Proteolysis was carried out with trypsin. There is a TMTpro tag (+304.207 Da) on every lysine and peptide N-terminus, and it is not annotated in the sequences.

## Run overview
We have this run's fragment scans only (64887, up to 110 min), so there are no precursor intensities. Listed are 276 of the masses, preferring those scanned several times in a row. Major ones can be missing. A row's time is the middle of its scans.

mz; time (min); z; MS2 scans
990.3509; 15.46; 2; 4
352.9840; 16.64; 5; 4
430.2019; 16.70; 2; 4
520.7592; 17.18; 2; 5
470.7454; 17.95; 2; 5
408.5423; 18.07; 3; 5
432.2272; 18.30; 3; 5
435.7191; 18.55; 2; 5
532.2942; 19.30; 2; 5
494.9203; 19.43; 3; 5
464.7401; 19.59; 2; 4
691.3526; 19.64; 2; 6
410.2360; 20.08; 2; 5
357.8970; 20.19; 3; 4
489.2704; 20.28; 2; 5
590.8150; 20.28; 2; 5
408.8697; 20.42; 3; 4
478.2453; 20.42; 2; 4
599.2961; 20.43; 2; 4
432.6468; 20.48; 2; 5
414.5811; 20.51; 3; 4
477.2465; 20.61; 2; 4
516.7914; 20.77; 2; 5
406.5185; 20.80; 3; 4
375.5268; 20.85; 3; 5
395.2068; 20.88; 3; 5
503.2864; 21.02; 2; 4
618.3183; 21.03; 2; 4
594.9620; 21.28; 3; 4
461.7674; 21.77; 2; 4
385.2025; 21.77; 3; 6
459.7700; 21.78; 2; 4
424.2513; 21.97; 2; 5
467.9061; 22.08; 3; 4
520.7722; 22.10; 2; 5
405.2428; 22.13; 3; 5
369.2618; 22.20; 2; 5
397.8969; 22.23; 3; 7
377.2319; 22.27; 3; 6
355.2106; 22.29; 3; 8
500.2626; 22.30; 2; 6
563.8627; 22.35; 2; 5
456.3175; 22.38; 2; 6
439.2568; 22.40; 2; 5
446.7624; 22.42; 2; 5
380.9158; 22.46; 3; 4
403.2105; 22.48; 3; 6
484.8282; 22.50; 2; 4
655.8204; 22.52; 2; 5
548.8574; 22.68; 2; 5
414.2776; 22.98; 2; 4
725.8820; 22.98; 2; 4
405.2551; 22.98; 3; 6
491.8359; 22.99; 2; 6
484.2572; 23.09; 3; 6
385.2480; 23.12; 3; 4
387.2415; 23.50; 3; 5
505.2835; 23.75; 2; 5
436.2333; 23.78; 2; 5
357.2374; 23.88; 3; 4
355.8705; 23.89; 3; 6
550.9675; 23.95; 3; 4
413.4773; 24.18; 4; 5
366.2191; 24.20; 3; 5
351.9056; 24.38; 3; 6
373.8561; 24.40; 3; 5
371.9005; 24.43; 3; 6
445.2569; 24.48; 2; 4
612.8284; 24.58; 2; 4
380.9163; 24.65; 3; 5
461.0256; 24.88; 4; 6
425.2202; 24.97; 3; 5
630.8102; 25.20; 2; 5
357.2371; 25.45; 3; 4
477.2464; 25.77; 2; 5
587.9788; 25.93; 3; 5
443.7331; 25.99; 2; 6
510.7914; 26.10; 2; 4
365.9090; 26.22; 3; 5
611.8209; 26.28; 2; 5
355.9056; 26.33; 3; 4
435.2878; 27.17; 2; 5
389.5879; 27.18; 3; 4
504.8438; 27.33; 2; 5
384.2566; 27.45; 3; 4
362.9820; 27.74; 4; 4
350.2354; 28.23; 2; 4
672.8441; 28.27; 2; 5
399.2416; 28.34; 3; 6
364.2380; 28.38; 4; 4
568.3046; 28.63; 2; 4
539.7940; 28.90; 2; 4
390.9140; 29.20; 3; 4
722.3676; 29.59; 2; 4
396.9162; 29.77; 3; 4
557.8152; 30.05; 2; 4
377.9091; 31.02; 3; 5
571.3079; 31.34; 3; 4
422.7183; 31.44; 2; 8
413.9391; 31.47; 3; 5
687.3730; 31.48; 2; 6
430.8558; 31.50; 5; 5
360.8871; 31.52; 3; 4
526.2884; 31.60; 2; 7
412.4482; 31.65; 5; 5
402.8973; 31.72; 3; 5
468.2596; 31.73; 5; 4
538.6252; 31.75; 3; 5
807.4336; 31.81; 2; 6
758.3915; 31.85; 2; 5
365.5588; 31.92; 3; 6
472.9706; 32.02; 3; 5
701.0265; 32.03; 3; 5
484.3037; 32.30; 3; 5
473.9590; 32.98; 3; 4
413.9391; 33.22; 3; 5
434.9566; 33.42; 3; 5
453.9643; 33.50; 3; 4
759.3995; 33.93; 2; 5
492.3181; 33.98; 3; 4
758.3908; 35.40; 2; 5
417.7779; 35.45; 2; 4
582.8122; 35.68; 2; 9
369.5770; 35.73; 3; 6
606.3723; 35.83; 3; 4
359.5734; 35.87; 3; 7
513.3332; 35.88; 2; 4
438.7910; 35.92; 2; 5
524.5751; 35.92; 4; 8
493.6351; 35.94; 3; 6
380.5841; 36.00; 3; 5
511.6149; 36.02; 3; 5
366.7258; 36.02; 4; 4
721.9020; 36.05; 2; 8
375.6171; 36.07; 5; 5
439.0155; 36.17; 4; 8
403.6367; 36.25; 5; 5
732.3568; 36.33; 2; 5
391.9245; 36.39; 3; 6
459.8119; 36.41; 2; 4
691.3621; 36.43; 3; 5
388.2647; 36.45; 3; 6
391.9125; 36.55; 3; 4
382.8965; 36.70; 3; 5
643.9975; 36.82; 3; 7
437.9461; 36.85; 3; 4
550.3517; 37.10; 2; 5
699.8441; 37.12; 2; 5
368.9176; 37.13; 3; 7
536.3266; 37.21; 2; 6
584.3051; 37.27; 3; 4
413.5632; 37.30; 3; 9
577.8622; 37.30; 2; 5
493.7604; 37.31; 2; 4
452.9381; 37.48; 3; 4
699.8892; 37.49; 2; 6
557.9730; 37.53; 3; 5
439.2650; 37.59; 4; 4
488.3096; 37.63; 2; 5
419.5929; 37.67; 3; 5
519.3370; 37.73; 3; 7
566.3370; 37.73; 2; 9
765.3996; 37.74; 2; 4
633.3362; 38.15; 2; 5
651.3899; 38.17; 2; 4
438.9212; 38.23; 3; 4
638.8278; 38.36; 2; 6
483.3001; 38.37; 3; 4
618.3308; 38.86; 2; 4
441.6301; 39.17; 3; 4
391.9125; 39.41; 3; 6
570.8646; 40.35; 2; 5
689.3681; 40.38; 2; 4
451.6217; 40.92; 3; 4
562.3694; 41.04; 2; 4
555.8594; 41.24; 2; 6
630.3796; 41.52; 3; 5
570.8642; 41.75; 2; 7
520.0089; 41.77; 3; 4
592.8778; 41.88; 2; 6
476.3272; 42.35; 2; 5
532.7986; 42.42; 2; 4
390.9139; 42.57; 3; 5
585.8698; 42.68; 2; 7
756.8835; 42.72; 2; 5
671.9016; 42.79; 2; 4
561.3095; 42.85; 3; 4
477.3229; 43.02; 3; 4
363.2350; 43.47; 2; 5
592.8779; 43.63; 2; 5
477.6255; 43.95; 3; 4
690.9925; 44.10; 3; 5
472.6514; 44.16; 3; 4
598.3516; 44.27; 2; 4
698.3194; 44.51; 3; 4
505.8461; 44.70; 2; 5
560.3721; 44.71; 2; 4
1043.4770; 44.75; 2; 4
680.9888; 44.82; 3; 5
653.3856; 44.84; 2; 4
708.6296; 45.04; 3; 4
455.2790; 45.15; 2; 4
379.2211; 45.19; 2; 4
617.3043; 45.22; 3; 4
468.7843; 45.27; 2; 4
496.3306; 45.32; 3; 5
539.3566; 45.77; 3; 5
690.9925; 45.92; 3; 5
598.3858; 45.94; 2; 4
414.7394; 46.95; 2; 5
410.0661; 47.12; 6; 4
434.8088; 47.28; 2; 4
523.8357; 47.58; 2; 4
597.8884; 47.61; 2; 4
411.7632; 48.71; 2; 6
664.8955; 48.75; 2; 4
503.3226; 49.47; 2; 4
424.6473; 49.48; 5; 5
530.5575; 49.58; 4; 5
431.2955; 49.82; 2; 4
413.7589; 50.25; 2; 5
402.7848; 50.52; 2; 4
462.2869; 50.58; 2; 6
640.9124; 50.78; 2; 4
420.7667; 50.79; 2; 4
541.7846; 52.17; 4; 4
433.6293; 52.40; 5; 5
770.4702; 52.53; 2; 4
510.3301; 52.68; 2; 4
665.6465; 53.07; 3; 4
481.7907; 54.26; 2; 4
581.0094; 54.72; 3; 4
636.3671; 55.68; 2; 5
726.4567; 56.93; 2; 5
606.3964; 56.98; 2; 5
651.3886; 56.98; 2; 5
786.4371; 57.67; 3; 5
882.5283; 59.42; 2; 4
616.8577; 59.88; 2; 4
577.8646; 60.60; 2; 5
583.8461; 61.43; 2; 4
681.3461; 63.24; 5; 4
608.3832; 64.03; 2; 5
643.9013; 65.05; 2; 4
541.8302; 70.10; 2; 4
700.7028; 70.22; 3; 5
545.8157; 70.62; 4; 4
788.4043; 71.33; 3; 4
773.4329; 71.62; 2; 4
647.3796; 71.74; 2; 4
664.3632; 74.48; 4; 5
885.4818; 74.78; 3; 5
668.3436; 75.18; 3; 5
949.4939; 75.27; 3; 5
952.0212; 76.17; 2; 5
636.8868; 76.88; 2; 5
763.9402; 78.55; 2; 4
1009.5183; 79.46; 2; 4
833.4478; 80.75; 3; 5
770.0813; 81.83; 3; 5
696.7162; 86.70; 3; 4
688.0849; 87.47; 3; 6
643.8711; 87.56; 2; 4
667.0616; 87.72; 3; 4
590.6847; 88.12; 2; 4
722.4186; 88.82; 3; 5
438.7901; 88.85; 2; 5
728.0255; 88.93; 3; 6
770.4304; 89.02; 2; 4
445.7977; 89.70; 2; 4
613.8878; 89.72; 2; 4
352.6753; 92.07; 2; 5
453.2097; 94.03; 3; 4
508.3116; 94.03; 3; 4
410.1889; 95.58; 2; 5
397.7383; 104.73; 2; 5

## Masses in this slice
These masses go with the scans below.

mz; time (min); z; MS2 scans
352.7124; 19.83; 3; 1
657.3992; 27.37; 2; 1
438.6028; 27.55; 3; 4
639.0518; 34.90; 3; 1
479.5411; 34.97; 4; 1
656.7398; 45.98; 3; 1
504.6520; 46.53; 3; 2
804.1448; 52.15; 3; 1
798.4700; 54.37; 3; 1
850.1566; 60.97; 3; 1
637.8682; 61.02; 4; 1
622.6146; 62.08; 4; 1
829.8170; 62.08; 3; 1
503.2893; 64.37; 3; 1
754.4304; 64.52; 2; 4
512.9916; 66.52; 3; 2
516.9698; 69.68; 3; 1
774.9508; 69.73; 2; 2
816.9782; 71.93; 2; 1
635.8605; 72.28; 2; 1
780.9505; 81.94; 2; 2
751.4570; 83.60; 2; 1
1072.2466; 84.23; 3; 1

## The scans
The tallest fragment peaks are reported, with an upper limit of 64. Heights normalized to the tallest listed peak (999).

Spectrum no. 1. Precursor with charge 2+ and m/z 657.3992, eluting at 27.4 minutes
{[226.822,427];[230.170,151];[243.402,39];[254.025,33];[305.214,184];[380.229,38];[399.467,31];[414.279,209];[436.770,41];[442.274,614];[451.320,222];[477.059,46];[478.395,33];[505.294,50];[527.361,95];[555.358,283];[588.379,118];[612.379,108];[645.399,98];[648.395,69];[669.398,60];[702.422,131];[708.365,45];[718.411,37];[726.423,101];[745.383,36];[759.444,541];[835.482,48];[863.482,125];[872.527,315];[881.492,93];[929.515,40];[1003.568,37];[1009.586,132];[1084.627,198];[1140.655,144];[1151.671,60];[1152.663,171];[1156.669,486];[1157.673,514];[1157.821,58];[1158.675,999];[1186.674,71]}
Candidate peptides: {"HIGGGHK": "99%"}
Fragment ions: 451.320 is y1, 588.379 is y2, 645.399 is y3, 702.422 is y4, 759.444 is y5, 380.229 is y5 2+, 872.527 is y6, 436.770 is y6 2+, 442.274 is b1, 555.358 is b2, 612.379 is b3, 669.398 is b4, 726.423 is b5, 863.482 is b6, 414.279 is a1, 527.361 is a2, 835.482 is a6, 648.395 is prec-H2O 2+, 305.214 is cleaved tag

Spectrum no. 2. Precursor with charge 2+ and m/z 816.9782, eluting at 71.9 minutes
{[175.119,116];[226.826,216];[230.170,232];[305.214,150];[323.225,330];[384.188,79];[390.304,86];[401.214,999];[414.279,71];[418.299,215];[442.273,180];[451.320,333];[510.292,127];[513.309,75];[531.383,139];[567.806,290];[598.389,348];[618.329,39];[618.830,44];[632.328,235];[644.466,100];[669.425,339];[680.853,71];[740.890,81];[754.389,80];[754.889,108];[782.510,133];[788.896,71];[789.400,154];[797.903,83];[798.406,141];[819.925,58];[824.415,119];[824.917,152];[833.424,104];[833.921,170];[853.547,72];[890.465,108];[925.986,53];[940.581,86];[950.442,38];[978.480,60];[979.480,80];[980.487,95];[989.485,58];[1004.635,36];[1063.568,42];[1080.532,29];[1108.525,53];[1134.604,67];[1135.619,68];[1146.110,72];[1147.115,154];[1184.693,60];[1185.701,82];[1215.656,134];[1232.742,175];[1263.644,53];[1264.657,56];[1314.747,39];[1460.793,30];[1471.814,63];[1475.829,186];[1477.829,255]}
Candidate peptides: {"IIITSATIDPER": "99%"}
Fragment ions: 175.119 is y1, 401.214 is y3, 989.485 is y9, 1215.656 is y11, 418.299 is b1, 531.383 is b2, 644.466 is b3, 1004.635 is b7, 1232.742 is b9, 384.188 is y3-NH3, 390.304 is a1, 305.214 is cleaved tag

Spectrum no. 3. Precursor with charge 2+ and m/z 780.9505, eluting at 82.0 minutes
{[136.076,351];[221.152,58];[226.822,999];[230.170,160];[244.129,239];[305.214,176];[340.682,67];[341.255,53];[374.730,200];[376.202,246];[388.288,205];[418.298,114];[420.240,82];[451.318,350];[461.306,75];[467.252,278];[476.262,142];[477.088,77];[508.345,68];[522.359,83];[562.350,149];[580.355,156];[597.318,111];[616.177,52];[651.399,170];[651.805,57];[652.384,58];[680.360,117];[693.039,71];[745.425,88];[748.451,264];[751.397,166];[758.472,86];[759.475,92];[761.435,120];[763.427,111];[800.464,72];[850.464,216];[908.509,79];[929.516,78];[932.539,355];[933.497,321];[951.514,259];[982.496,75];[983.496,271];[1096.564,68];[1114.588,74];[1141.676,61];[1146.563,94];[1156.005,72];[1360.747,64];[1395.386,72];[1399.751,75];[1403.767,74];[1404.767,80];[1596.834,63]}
Candidate peptides: {"DLVEFMAK": "90%"}
Fragment ions: 451.318 is y1, 522.359 is y2, 800.464 is y4, 929.516 is y5, 1141.676 is y7, 420.240 is b1, 761.435 is b4, 908.509 is b5, 305.214 is cleaved tag

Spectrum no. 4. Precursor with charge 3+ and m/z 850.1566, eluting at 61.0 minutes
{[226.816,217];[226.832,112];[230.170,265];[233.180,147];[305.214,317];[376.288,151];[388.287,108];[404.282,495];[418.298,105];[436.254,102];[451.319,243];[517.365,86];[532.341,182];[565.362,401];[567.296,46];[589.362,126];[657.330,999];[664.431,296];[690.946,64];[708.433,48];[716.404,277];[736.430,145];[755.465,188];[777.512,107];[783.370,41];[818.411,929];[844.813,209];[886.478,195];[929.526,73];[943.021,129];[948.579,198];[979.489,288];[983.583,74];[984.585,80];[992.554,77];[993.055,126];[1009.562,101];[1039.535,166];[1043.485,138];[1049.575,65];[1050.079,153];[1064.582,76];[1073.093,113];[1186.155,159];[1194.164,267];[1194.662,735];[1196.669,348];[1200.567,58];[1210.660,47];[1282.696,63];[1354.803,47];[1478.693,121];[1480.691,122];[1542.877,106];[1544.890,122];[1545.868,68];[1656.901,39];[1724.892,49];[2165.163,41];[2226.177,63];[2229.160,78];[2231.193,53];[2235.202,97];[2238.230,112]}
Candidate peptides: {"VQGFSTDEKGNIVNK": "99%"}
Fragment ions: 451.319 is y1, 565.362 is y2, 664.431 is y3, 777.512 is y4, 948.579 is y6, 690.946 is y7 2+, 755.465 is y8 2+, 1073.093 is y14 2+, 404.282 is b1, 532.341 is b2, 589.362 is b3, 736.430 is b4, 1039.535 is b7, 886.478 is b11 2+, 943.021 is b12 2+, 992.554 is b13 2+, 1049.575 is b14 2+, 1064.582 is y14-NH3 2+, 376.288 is a1, 708.433 is a4, 305.214 is cleaved tag, 993.055 is b13 2+ M+1, 1050.079 is b14 2+ M+1

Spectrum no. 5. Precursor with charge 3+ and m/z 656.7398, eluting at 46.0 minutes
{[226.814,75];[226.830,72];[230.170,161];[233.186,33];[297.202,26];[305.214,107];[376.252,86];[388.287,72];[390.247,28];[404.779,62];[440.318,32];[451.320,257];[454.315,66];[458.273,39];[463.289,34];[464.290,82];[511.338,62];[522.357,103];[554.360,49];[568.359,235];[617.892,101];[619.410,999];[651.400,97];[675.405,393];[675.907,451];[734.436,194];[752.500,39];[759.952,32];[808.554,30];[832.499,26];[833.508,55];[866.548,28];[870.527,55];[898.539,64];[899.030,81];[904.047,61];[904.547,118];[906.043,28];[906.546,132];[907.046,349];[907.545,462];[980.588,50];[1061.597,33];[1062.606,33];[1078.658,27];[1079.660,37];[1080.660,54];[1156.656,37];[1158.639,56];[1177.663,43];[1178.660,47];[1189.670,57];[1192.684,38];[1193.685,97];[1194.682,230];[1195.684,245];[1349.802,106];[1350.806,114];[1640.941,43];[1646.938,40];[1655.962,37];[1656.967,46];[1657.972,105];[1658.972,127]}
Candidate peptides: {"AKVNNVDPAK": "99%"}
Fragment ions: 451.320 is y1, 522.357 is y2, 619.410 is y3, 734.436 is y4, 833.508 is y5, 1061.597 is y7, 376.252 is b1, 808.554 is b2, 404.779 is b2 2+, 454.315 is b3 2+, 511.338 is b4 2+, 568.359 is b5 2+, 617.892 is b6 2+, 1349.802 is b7, 675.405 is b7 2+, 305.214 is cleaved tag, 675.907 is b7 2+ M+1, 1062.606 is y7 M+1, 1350.806 is b7 M+1

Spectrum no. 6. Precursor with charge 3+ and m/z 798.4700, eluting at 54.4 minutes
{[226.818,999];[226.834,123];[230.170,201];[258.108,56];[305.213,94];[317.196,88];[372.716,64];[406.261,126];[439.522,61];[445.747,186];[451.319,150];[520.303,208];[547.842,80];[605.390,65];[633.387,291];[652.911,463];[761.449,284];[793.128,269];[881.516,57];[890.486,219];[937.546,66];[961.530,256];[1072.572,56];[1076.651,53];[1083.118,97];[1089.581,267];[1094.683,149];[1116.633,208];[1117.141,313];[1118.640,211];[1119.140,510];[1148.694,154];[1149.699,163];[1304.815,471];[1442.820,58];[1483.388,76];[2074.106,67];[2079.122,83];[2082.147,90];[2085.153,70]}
Candidate peptides: {"TNLQEAQPLGN(-17.03)GKK": "70%"}
Fragment ions: 451.319 is y1, 1094.683 is y5, 547.842 is y5 2+, 1304.815 is y7, 652.911 is y7 2+, 937.546 is y12 2+, 406.261 is b1, 520.303 is b2, 633.387 is b3, 761.449 is b4, 890.486 is b5, 961.530 is b6, 1089.581 is b7, 605.390 is a3, 258.108 is int(QE), 305.213 is cleaved tag

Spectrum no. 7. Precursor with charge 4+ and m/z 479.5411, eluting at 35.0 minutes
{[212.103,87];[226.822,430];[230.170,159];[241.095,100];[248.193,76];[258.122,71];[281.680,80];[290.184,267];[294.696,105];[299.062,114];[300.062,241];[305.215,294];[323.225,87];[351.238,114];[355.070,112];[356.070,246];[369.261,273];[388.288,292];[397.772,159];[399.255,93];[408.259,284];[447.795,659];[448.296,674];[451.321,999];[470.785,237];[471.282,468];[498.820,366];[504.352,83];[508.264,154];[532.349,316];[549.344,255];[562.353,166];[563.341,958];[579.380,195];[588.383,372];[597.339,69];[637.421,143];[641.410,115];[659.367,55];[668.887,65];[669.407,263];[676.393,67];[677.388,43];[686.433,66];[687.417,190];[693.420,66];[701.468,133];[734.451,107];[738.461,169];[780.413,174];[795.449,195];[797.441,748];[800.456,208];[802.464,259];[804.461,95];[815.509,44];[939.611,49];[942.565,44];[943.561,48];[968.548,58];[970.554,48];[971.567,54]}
Candidate peptides: {"KGTTEPNQK": "99%"}
Fragment ions: 451.321 is y1, 579.380 is y2, 693.420 is y3, 369.261 is b1 2+, 397.772 is b2 2+, 448.296 is b3 2+, 498.820 is b4 2+, 563.341 is b5 2+, 668.887 is b7 2+, 562.353 is y2-NH3, 281.680 is y2-NH3 2+, 676.393 is y3-NH3, 305.215 is cleaved tag

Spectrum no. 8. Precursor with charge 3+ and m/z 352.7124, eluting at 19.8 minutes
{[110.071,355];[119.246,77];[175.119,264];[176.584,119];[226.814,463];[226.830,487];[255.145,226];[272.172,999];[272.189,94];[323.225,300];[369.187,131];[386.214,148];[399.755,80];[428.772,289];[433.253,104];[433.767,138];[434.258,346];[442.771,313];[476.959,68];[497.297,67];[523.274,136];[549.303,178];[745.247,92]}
Candidate peptides: unassigned

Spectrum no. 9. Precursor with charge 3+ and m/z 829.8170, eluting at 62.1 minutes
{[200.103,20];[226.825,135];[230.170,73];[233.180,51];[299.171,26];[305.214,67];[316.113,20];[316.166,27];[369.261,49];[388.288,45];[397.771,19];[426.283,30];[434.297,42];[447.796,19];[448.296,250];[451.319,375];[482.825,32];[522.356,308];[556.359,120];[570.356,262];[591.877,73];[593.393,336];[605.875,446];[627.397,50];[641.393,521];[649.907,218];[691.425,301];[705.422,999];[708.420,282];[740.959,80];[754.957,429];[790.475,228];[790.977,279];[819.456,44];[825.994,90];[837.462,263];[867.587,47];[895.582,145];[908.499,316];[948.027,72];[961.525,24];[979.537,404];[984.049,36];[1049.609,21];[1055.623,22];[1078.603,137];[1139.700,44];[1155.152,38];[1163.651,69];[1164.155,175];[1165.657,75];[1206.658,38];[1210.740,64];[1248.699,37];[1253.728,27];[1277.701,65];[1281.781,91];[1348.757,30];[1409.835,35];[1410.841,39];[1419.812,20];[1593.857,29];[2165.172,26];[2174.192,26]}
Candidate peptides: {"KGTPFAAQVAAEDAAK": "99%"}
Fragment ions: 451.319 is y1, 522.356 is y2, 593.393 is y3, 708.420 is y4, 837.462 is y5, 908.499 is y6, 979.537 is y7, 1078.603 is y8, 1206.658 is y9, 1277.701 is y10, 369.261 is b1 2+, 397.771 is b2 2+, 895.582 is b3, 448.296 is b3 2+, 1139.700 is b5, 570.356 is b5 2+, 1210.740 is b6, 605.875 is b6 2+, 1281.781 is b7, 641.393 is b7 2+, 1409.835 is b8, 705.422 is b8 2+, 754.957 is b9 2+, 790.475 is b10 2+, 825.994 is b11 2+, 948.027 is b13 2+, 434.297 is y1-NH3, 819.456 is y5-H2O, 961.525 is y7-H2O, 867.587 is a3, 200.103 is int(AQ), 299.171 is int(AQV), 316.113 is int(AED), 316.166 is int(PFA), 305.214 is cleaved tag, 790.977 is b10 2+ M+1, 1410.841 is b8 M+1

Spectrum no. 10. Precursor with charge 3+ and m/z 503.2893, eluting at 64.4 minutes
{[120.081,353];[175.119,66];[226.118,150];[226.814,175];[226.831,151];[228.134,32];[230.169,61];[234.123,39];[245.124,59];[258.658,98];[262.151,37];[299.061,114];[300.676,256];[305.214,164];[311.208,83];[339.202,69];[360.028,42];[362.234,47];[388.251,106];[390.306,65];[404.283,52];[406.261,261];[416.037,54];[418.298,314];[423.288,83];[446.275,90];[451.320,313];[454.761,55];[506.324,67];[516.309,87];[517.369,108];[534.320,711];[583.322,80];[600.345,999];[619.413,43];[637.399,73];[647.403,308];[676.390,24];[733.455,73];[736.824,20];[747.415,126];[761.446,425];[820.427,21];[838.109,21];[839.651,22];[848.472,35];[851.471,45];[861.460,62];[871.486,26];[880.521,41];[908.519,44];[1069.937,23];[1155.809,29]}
Candidate peptides: {"TQLNFPGAISR": "99%"}
Fragment ions: 175.119 is y1, 262.151 is y2, 446.275 is y4, 600.345 is y6, 300.676 is y6 2+, 747.415 is y7, 861.460 is y8, 406.261 is b1, 534.320 is b2, 647.403 is b3, 761.446 is b4, 908.519 is b5, 245.124 is y2-NH3, 583.322 is y6-NH3, 516.309 is b2-H2O, 506.324 is a2, 619.413 is a3, 733.455 is a4, 880.521 is a5, 226.118 is int(PGA), 228.134 is int(LN), 339.202 is int(PGAI), 120.081 is imm(F), 305.214 is cleaved tag

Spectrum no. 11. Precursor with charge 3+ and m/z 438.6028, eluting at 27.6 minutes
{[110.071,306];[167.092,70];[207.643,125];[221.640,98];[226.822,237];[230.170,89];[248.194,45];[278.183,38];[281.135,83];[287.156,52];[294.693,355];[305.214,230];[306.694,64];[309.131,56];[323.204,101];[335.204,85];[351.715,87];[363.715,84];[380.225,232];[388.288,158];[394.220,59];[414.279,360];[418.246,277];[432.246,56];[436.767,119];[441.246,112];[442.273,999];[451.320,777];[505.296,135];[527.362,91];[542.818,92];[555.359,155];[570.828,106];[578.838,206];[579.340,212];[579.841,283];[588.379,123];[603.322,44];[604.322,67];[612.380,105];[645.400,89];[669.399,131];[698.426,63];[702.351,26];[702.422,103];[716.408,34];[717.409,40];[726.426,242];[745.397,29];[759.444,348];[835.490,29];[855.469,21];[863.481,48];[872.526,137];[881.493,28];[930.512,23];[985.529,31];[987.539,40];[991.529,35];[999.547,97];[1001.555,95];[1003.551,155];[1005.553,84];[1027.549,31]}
Same neutral mass as scan 1, in a different charge state and at about the same time. The peaks in common include that scan's y1, y2, y3, y4, y5, y5 2+, y6 and y6 2+.
Candidate peptides: {"HIGGGHK": "99%"}
Fragment ions: 451.320 is y1, 588.379 is y2, 294.693 is y2 2+, 645.400 is y3, 323.204 is y3 2+, 702.422 is y4, 351.715 is y4 2+, 759.444 is y5, 380.225 is y5 2+, 872.526 is y6, 436.767 is y6 2+, 442.273 is b1, 221.640 is b1 2+, 555.359 is b2, 278.183 is b2 2+, 612.380 is b3, 306.694 is b3 2+, 669.399 is b4, 335.204 is b4 2+, 726.426 is b5, 363.715 is b5 2+, 863.481 is b6, 432.246 is b6 2+, 414.279 is a1, 527.362 is a2, 698.426 is a5, 835.490 is a6, 309.131 is int(GGGH), 110.071 is imm(H), 305.214 is cleaved tag

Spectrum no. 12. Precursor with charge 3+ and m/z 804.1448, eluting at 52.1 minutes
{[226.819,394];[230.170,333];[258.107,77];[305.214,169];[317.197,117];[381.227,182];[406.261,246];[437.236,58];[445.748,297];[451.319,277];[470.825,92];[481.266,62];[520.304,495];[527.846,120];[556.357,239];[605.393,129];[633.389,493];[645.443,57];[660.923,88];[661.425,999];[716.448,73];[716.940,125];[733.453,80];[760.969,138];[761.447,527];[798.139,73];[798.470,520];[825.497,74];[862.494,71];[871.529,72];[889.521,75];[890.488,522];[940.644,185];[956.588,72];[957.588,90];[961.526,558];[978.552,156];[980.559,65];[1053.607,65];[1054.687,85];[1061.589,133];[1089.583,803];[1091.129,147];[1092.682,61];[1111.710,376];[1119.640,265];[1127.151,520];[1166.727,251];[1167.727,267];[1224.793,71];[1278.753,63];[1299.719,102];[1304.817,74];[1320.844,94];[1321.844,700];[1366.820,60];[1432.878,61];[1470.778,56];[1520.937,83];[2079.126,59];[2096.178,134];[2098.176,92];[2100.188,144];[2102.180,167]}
Candidate peptides: {"TNLQEAQPLGNGKK": "99%"}
Fragment ions: 451.319 is y1, 940.644 is y3, 470.825 is y3 2+, 1054.687 is y4, 527.846 is y4 2+, 1111.710 is y5, 556.357 is y5 2+, 1224.793 is y6, 1321.844 is y7, 661.425 is y7 2+, 1520.937 is y9, 760.969 is y9 2+, 825.497 is y10 2+, 889.521 is y11 2+, 406.261 is b1, 520.304 is b2, 633.389 is b3, 761.447 is b4, 890.488 is b5, 961.526 is b6, 1089.583 is b7, 1299.719 is b9, 1470.778 is b11, 980.559 is b13 2+, 1304.817 is y7-NH3, 1432.878 is y8-NH3, 716.940 is y8-NH3 2+, 605.393 is a3, 733.453 is a4, 862.494 is a5, 1061.589 is a7, 798.139 is prec-H2O 3+, 798.470 is prec-NH3 3+, 258.107 is int(QE), 871.529 is int(PLGNGK), 305.214 is cleaved tag

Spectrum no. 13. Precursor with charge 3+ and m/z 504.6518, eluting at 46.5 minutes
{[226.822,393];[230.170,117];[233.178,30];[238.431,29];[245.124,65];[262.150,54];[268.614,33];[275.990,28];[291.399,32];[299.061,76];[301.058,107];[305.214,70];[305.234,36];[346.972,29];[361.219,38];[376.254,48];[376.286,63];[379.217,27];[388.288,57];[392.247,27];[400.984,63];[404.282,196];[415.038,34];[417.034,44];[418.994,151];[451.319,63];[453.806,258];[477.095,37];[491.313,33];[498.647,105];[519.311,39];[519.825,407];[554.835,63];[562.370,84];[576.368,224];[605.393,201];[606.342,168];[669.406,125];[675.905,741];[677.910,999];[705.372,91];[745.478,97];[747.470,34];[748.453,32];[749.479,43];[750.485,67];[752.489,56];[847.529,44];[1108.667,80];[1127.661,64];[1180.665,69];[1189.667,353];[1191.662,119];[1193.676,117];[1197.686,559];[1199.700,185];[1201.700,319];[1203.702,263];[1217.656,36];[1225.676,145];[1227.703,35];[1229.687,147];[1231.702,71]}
Candidate peptides: {"VSDKIVSR": "99%"}
Fragment ions: 262.150 is y2, 361.219 is y3, 453.806 is y5 2+, 1108.667 is y7, 554.835 is y7 2+, 404.282 is b1, 491.313 is b2, 606.342 is b3, 519.825 is b4 2+, 576.368 is b5 2+, 245.124 is y2-NH3, 376.286 is a1, 498.647 is prec-H2O 3+, 748.453 is int(SDKI), 305.214 is cleaved tag

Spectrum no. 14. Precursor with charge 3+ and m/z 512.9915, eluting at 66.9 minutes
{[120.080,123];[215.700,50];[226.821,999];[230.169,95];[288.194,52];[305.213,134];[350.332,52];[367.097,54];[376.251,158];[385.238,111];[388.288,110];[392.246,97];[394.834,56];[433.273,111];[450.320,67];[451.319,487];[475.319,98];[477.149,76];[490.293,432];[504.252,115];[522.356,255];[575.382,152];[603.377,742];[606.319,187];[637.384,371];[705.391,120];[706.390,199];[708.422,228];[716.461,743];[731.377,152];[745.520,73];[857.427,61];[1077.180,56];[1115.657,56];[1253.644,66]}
Candidate peptides: {"QGILLADAK": "99%"}
Fragment ions: 451.319 is y1, 522.356 is y2, 637.384 is y3, 708.422 is y4, 433.273 is b1, 490.293 is b2, 603.377 is b3, 716.461 is b4, 575.382 is a3, 305.213 is cleaved tag

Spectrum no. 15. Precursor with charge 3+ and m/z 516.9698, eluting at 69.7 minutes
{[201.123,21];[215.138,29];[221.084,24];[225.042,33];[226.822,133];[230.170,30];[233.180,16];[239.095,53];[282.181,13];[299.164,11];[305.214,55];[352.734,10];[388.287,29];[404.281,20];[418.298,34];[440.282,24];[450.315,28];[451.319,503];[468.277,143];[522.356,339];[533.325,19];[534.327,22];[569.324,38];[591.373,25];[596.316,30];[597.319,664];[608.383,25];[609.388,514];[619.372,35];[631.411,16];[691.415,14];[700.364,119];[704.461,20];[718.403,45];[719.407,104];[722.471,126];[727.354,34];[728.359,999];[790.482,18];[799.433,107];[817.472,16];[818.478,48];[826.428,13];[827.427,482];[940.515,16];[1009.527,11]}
Candidate peptides: {"YEMVLSAK": "99%"}
Fragment ions: 451.319 is y1, 522.356 is y2, 609.388 is y3, 722.471 is y4, 468.277 is b1, 597.319 is b2, 728.359 is b3, 827.427 is b4, 940.515 is b5, 591.373 is y3-H2O, 704.461 is y4-H2O, 352.734 is y4-H2O 2+, 1009.527 is b6-H2O, 440.282 is a1, 569.324 is a2, 700.364 is a3, 799.433 is a4, 201.123 is int(LS), 305.214 is cleaved tag

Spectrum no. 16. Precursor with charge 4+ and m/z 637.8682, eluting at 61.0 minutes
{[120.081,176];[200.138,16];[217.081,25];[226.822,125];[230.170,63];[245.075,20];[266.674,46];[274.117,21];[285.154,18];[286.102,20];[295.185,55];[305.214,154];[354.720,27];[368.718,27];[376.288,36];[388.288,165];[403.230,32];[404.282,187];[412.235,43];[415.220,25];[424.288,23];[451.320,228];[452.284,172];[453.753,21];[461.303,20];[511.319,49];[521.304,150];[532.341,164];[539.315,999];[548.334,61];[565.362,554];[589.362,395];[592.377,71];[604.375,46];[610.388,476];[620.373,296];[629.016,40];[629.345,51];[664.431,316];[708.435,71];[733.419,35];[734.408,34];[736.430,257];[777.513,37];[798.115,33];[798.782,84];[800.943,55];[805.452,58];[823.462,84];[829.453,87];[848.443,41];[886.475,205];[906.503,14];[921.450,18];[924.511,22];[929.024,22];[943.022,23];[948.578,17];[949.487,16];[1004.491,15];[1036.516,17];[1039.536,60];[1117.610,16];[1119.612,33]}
Same neutral mass as scan 4, in a different charge state and at about the same time. Recurring here: that scan's b7, b11 2+, b12 2+, y1, y2, y3, y4 and y6.
Candidate peptides: {"VQGFSTDEKGNIVNK": "99%"}
Fragment ions: 451.320 is y1, 565.362 is y2, 664.431 is y3, 777.513 is y4, 948.578 is y6, 404.282 is b1, 532.341 is b2, 589.362 is b3, 736.430 is b4, 823.462 is b5, 924.511 is b6, 1039.536 is b7, 800.943 is b9 2+, 829.453 is b10 2+, 886.475 is b11 2+, 943.022 is b12 2+, 548.334 is y2-NH3, 805.452 is b5-H2O, 906.503 is b6-H2O, 376.288 is a1, 708.435 is a4, 217.081 is int(TD), 245.075 is int(DE), 285.154 is int(GNI), 604.375 is int(KGN), 733.419 is int(EKGN), 120.081 is imm(F), 305.214 is cleaved tag

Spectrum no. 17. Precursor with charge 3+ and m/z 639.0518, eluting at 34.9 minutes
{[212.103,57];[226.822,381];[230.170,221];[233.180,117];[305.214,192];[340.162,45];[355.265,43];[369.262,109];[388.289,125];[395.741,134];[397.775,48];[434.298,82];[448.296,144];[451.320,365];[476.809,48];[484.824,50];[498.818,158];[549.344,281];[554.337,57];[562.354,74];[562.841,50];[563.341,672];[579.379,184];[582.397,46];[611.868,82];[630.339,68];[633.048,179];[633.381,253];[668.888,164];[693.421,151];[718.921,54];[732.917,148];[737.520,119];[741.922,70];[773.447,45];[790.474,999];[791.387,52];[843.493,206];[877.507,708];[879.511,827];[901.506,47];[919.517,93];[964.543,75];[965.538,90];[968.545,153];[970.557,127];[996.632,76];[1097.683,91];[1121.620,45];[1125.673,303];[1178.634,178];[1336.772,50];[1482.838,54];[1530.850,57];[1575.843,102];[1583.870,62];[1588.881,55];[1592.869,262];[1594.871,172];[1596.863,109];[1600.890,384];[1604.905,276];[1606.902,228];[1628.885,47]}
Same neutral mass as scan 7, at another charge and at about the same time. Recurring here: scan 7's b2 2+, b3 2+, b4 2+, b5 2+, b7 2+, y1, y2 and y3.
Candidate peptides: {"KGTTEPNQK": "99%"}
Fragment ions: 451.320 is y1, 579.379 is y2, 693.421 is y3, 790.474 is y4, 395.741 is y4 2+, 919.517 is y5, 1121.620 is y7, 1178.634 is y8, 737.520 is b1, 369.262 is b1 2+, 397.775 is b2 2+, 448.296 is b3 2+, 996.632 is b4, 498.818 is b4 2+, 1125.673 is b5, 563.341 is b5 2+, 611.868 is b6 2+, 1336.772 is b7, 668.888 is b7 2+, 732.917 is b8 2+, 434.298 is y1-NH3, 562.354 is y2-NH3, 773.447 is y4-NH3, 901.506 is y5-H2O, 554.337 is b5-H2O 2+, 1097.683 is a5, 633.048 is prec-H2O 3+, 633.381 is prec-NH3 3+, 212.103 is int(PN), 340.162 is int(PNQ), 305.214 is cleaved tag

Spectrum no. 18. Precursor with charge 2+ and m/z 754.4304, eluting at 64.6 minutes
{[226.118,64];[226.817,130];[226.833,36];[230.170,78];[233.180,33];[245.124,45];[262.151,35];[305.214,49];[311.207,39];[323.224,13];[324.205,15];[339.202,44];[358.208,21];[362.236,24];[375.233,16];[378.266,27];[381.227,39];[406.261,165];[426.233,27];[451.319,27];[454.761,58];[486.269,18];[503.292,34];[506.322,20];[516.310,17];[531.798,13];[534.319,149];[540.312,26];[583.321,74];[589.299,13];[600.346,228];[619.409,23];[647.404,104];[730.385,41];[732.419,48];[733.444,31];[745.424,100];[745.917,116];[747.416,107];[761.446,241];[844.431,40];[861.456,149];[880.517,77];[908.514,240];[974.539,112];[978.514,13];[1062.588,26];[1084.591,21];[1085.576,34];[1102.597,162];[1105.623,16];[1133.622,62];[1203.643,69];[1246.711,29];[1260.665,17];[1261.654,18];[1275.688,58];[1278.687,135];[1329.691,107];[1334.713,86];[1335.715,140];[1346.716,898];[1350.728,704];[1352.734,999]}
The same neutral mass as scan 10, in a different charge state and at about the same time. The peaks in common include scan 10's b2, b3, b4, b5, y2, y6, y7 and y8.
Candidate peptides: {"TQLNFPGAISR": "99%"}
Fragment ions: 262.151 is y2, 375.233 is y3, 503.292 is y5, 600.346 is y6, 747.416 is y7, 861.456 is y8, 974.539 is y9, 1102.597 is y10, 406.261 is b1, 534.319 is b2, 647.404 is b3, 761.446 is b4, 908.514 is b5, 1062.588 is b7, 1133.622 is b8, 1246.711 is b9, 245.124 is y2-NH3, 358.208 is y3-NH3, 486.269 is y5-NH3, 583.321 is y6-NH3, 730.385 is y7-NH3, 844.431 is y8-NH3, 1084.591 is y10-H2O, 1085.576 is y10-NH3, 516.310 is b2-H2O, 378.266 is a1, 506.322 is a2, 619.409 is a3, 880.517 is a5, 1105.623 is a8, 745.424 is prec-H2O 2+, 745.917 is prec-NH3 2+, 226.118 is int(PGA), 339.202 is int(PGAI), 426.233 is int(PGAIS), 305.214 is cleaved tag

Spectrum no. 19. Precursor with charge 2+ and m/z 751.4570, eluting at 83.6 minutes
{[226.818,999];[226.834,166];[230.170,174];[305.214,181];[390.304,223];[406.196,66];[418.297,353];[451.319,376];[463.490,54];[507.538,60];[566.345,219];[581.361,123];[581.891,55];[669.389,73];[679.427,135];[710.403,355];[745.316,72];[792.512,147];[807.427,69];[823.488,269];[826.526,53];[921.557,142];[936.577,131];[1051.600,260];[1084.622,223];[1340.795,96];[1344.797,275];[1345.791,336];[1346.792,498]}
Candidate peptides: {"IYELLDK": "99%"}
Fragment ions: 451.319 is y1, 566.345 is y2, 679.427 is y3, 792.512 is y4, 921.557 is y5, 1084.622 is y6, 418.297 is b1, 581.361 is b2, 710.403 is b3, 823.488 is b4, 936.577 is b5, 1051.600 is b6, 390.304 is a1, 406.196 is int(YEL), 305.214 is cleaved tag

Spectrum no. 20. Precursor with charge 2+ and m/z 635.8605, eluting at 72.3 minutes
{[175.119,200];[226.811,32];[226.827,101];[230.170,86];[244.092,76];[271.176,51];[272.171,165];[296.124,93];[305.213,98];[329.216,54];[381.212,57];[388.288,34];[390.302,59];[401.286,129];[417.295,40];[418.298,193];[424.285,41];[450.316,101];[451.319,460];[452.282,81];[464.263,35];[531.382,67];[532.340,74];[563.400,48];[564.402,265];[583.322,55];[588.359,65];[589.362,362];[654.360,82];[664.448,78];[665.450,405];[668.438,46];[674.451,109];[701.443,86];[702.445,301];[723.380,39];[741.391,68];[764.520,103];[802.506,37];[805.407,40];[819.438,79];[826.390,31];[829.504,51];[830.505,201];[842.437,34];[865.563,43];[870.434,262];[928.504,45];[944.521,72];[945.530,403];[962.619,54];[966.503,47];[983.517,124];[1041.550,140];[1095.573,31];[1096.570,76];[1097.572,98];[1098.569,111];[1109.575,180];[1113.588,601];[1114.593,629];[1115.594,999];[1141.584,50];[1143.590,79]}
Candidate peptides: {"FMASEIIR": "90%"}
Fragment ions: 175.119 is y1, 401.286 is y3, 819.438 is y7, 452.282 is b1, 583.322 is b2, 654.360 is b3, 741.391 is b4, 870.434 is b5, 983.517 is b6, 271.176 is y2-NH3, 723.380 is b4-H2O, 424.285 is a1, 842.437 is a5, 305.213 is cleaved tag
Likely co-fragmented peptide: INGLQDPTVTLK [z=3] - 451.319 is y1, 532.340 is b2, 564.402 is y2, 589.362 is b3, 665.450 is y3, 702.445 is b4, 764.520 is y4, 830.505 is b5, 865.563 is y5, 945.530 is b6, 962.619 is y6

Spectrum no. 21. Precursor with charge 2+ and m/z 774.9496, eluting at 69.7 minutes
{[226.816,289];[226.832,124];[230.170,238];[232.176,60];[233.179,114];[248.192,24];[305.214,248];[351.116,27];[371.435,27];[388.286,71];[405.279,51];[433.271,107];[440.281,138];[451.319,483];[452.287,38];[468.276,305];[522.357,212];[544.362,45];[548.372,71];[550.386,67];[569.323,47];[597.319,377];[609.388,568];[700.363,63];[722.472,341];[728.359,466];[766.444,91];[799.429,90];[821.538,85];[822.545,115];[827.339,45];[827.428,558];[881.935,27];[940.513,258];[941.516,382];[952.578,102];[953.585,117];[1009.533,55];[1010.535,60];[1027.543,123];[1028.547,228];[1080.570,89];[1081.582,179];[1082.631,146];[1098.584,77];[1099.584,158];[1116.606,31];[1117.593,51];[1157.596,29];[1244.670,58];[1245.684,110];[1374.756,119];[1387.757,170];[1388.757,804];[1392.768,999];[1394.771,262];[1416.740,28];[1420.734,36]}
The same neutral mass as scan 15, at another charge and at about the same time. Recurring here: that scan's b2, b3, b4, b5, y1, y2, y3 and y4.
Candidate peptides: {"YEMVLSAK": "99%"}
Fragment ions: 451.319 is y1, 522.357 is y2, 609.388 is y3, 722.472 is y4, 821.538 is y5, 952.578 is y6, 468.276 is b1, 597.319 is b2, 728.359 is b3, 827.428 is b4, 940.513 is b5, 1027.543 is b6, 1098.584 is b7, 1009.533 is b6-H2O, 1080.570 is b7-H2O, 440.281 is a1, 569.323 is a2, 700.363 is a3, 799.429 is a4, 305.214 is cleaved tag, 953.585 is y6 M+1, 1010.535 is b6-H2O M+1

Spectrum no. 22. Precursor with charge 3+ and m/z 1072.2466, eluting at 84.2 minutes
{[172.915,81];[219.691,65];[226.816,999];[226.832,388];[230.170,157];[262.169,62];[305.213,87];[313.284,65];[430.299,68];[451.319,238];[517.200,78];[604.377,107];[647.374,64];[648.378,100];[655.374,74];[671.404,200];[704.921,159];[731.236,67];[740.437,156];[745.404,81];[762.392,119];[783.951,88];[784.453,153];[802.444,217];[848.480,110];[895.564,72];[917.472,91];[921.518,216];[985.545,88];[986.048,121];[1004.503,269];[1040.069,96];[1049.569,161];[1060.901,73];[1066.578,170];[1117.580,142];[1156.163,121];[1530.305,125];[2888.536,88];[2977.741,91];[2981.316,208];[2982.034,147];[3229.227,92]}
Candidate peptides: {"NLDDKTIASFQQQLSDMGYK": "99%"}
Fragment ions: 451.319 is y1, 671.404 is y3, 802.444 is y4, 917.472 is y5, 1004.503 is y6, 1117.580 is y7, 647.374 is b3, 762.392 is b4, 648.378 is b6 2+, 704.921 is b7 2+, 740.437 is b8 2+, 783.951 is b9 2+, 921.518 is b11 2+, 985.545 is b12 2+, 1049.569 is b13 2+, 848.480 is b10-H2O 2+, 1066.578 is prec-NH3 3+, 305.213 is cleaved tag, 784.453 is b9 2+ M+1, 986.048 is b12 2+ M+1

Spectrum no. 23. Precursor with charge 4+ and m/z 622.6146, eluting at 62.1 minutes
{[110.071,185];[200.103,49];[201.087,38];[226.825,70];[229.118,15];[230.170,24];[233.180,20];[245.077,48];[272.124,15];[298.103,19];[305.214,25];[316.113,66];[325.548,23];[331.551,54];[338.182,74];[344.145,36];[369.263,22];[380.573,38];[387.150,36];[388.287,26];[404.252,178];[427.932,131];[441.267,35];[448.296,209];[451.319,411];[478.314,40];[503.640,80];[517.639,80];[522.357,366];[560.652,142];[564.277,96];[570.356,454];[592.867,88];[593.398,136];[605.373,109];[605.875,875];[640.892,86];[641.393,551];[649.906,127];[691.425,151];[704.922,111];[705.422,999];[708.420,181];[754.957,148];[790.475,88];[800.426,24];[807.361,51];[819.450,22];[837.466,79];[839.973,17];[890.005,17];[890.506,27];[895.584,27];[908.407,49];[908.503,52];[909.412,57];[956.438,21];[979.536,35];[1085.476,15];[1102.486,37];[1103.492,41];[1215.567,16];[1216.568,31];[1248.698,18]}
Same neutral mass as scan 9, at another charge and at about the same time. The peaks in common include that scan's b10 2+, y1, y2, y3, y4, y5, y6 and y7.
Candidate peptides: {"KGTPFAAQVAAEDAAK": "99%"}
Fragment ions: 451.319 is y1, 522.357 is y2, 593.398 is y3, 708.420 is y4, 837.466 is y5, 908.503 is y6, 979.536 is y7, 369.263 is b1 2+, 895.584 is b3, 448.296 is b3 2+, 570.356 is b5 2+, 605.875 is b6 2+, 641.393 is b7 2+, 705.422 is b8 2+, 754.957 is b9 2+, 790.475 is b10 2+, 819.450 is y5-H2O, 200.103 is int(AQ), 201.087 is int(AE), 245.077 is int(ED), 272.124 is int(AAE), 298.103 is int(AED-H2O), 316.113 is int(AED), 387.150 is int(AAED), 305.214 is cleaved tag
Likely co-fragmented peptide: KFAQTHIDEVIIGHTNEPEYR [z=5] - 338.182 is y2, 564.277 is y4, 807.361 is y6, 908.407 is y7, 1102.486 is y9, 1215.567 is y10

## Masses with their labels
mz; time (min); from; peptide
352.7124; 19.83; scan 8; unlabelled
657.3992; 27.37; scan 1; HIGGGHK
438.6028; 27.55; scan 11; HIGGGHK
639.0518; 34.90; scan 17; KGTTEPNQK
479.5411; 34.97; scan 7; KGTTEPNQK
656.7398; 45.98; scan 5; AKVNNVDPAK
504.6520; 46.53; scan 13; VSDKIVSR
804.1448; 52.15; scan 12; TNLQEAQPLGNGKK
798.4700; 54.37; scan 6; TNLQEAQPLGN(-17.03)GKK (uncertain)
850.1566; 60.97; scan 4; VQGFSTDEKGNIVNK
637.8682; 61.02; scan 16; VQGFSTDEKGNIVNK
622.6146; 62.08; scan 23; KGTPFAAQVAAEDAAK
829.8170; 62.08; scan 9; KGTPFAAQVAAEDAAK
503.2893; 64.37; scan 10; TQLNFPGAISR
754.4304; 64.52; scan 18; TQLNFPGAISR
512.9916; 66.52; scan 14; QGILLADAK
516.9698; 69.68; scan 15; YEMVLSAK
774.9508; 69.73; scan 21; YEMVLSAK
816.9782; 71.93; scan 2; IIITSATIDPER
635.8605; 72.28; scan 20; FMASEIIR
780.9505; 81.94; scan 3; DLVEFMAK
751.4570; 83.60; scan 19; IYELLDK
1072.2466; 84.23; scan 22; NLDDKTIASFQQQLSDMGYK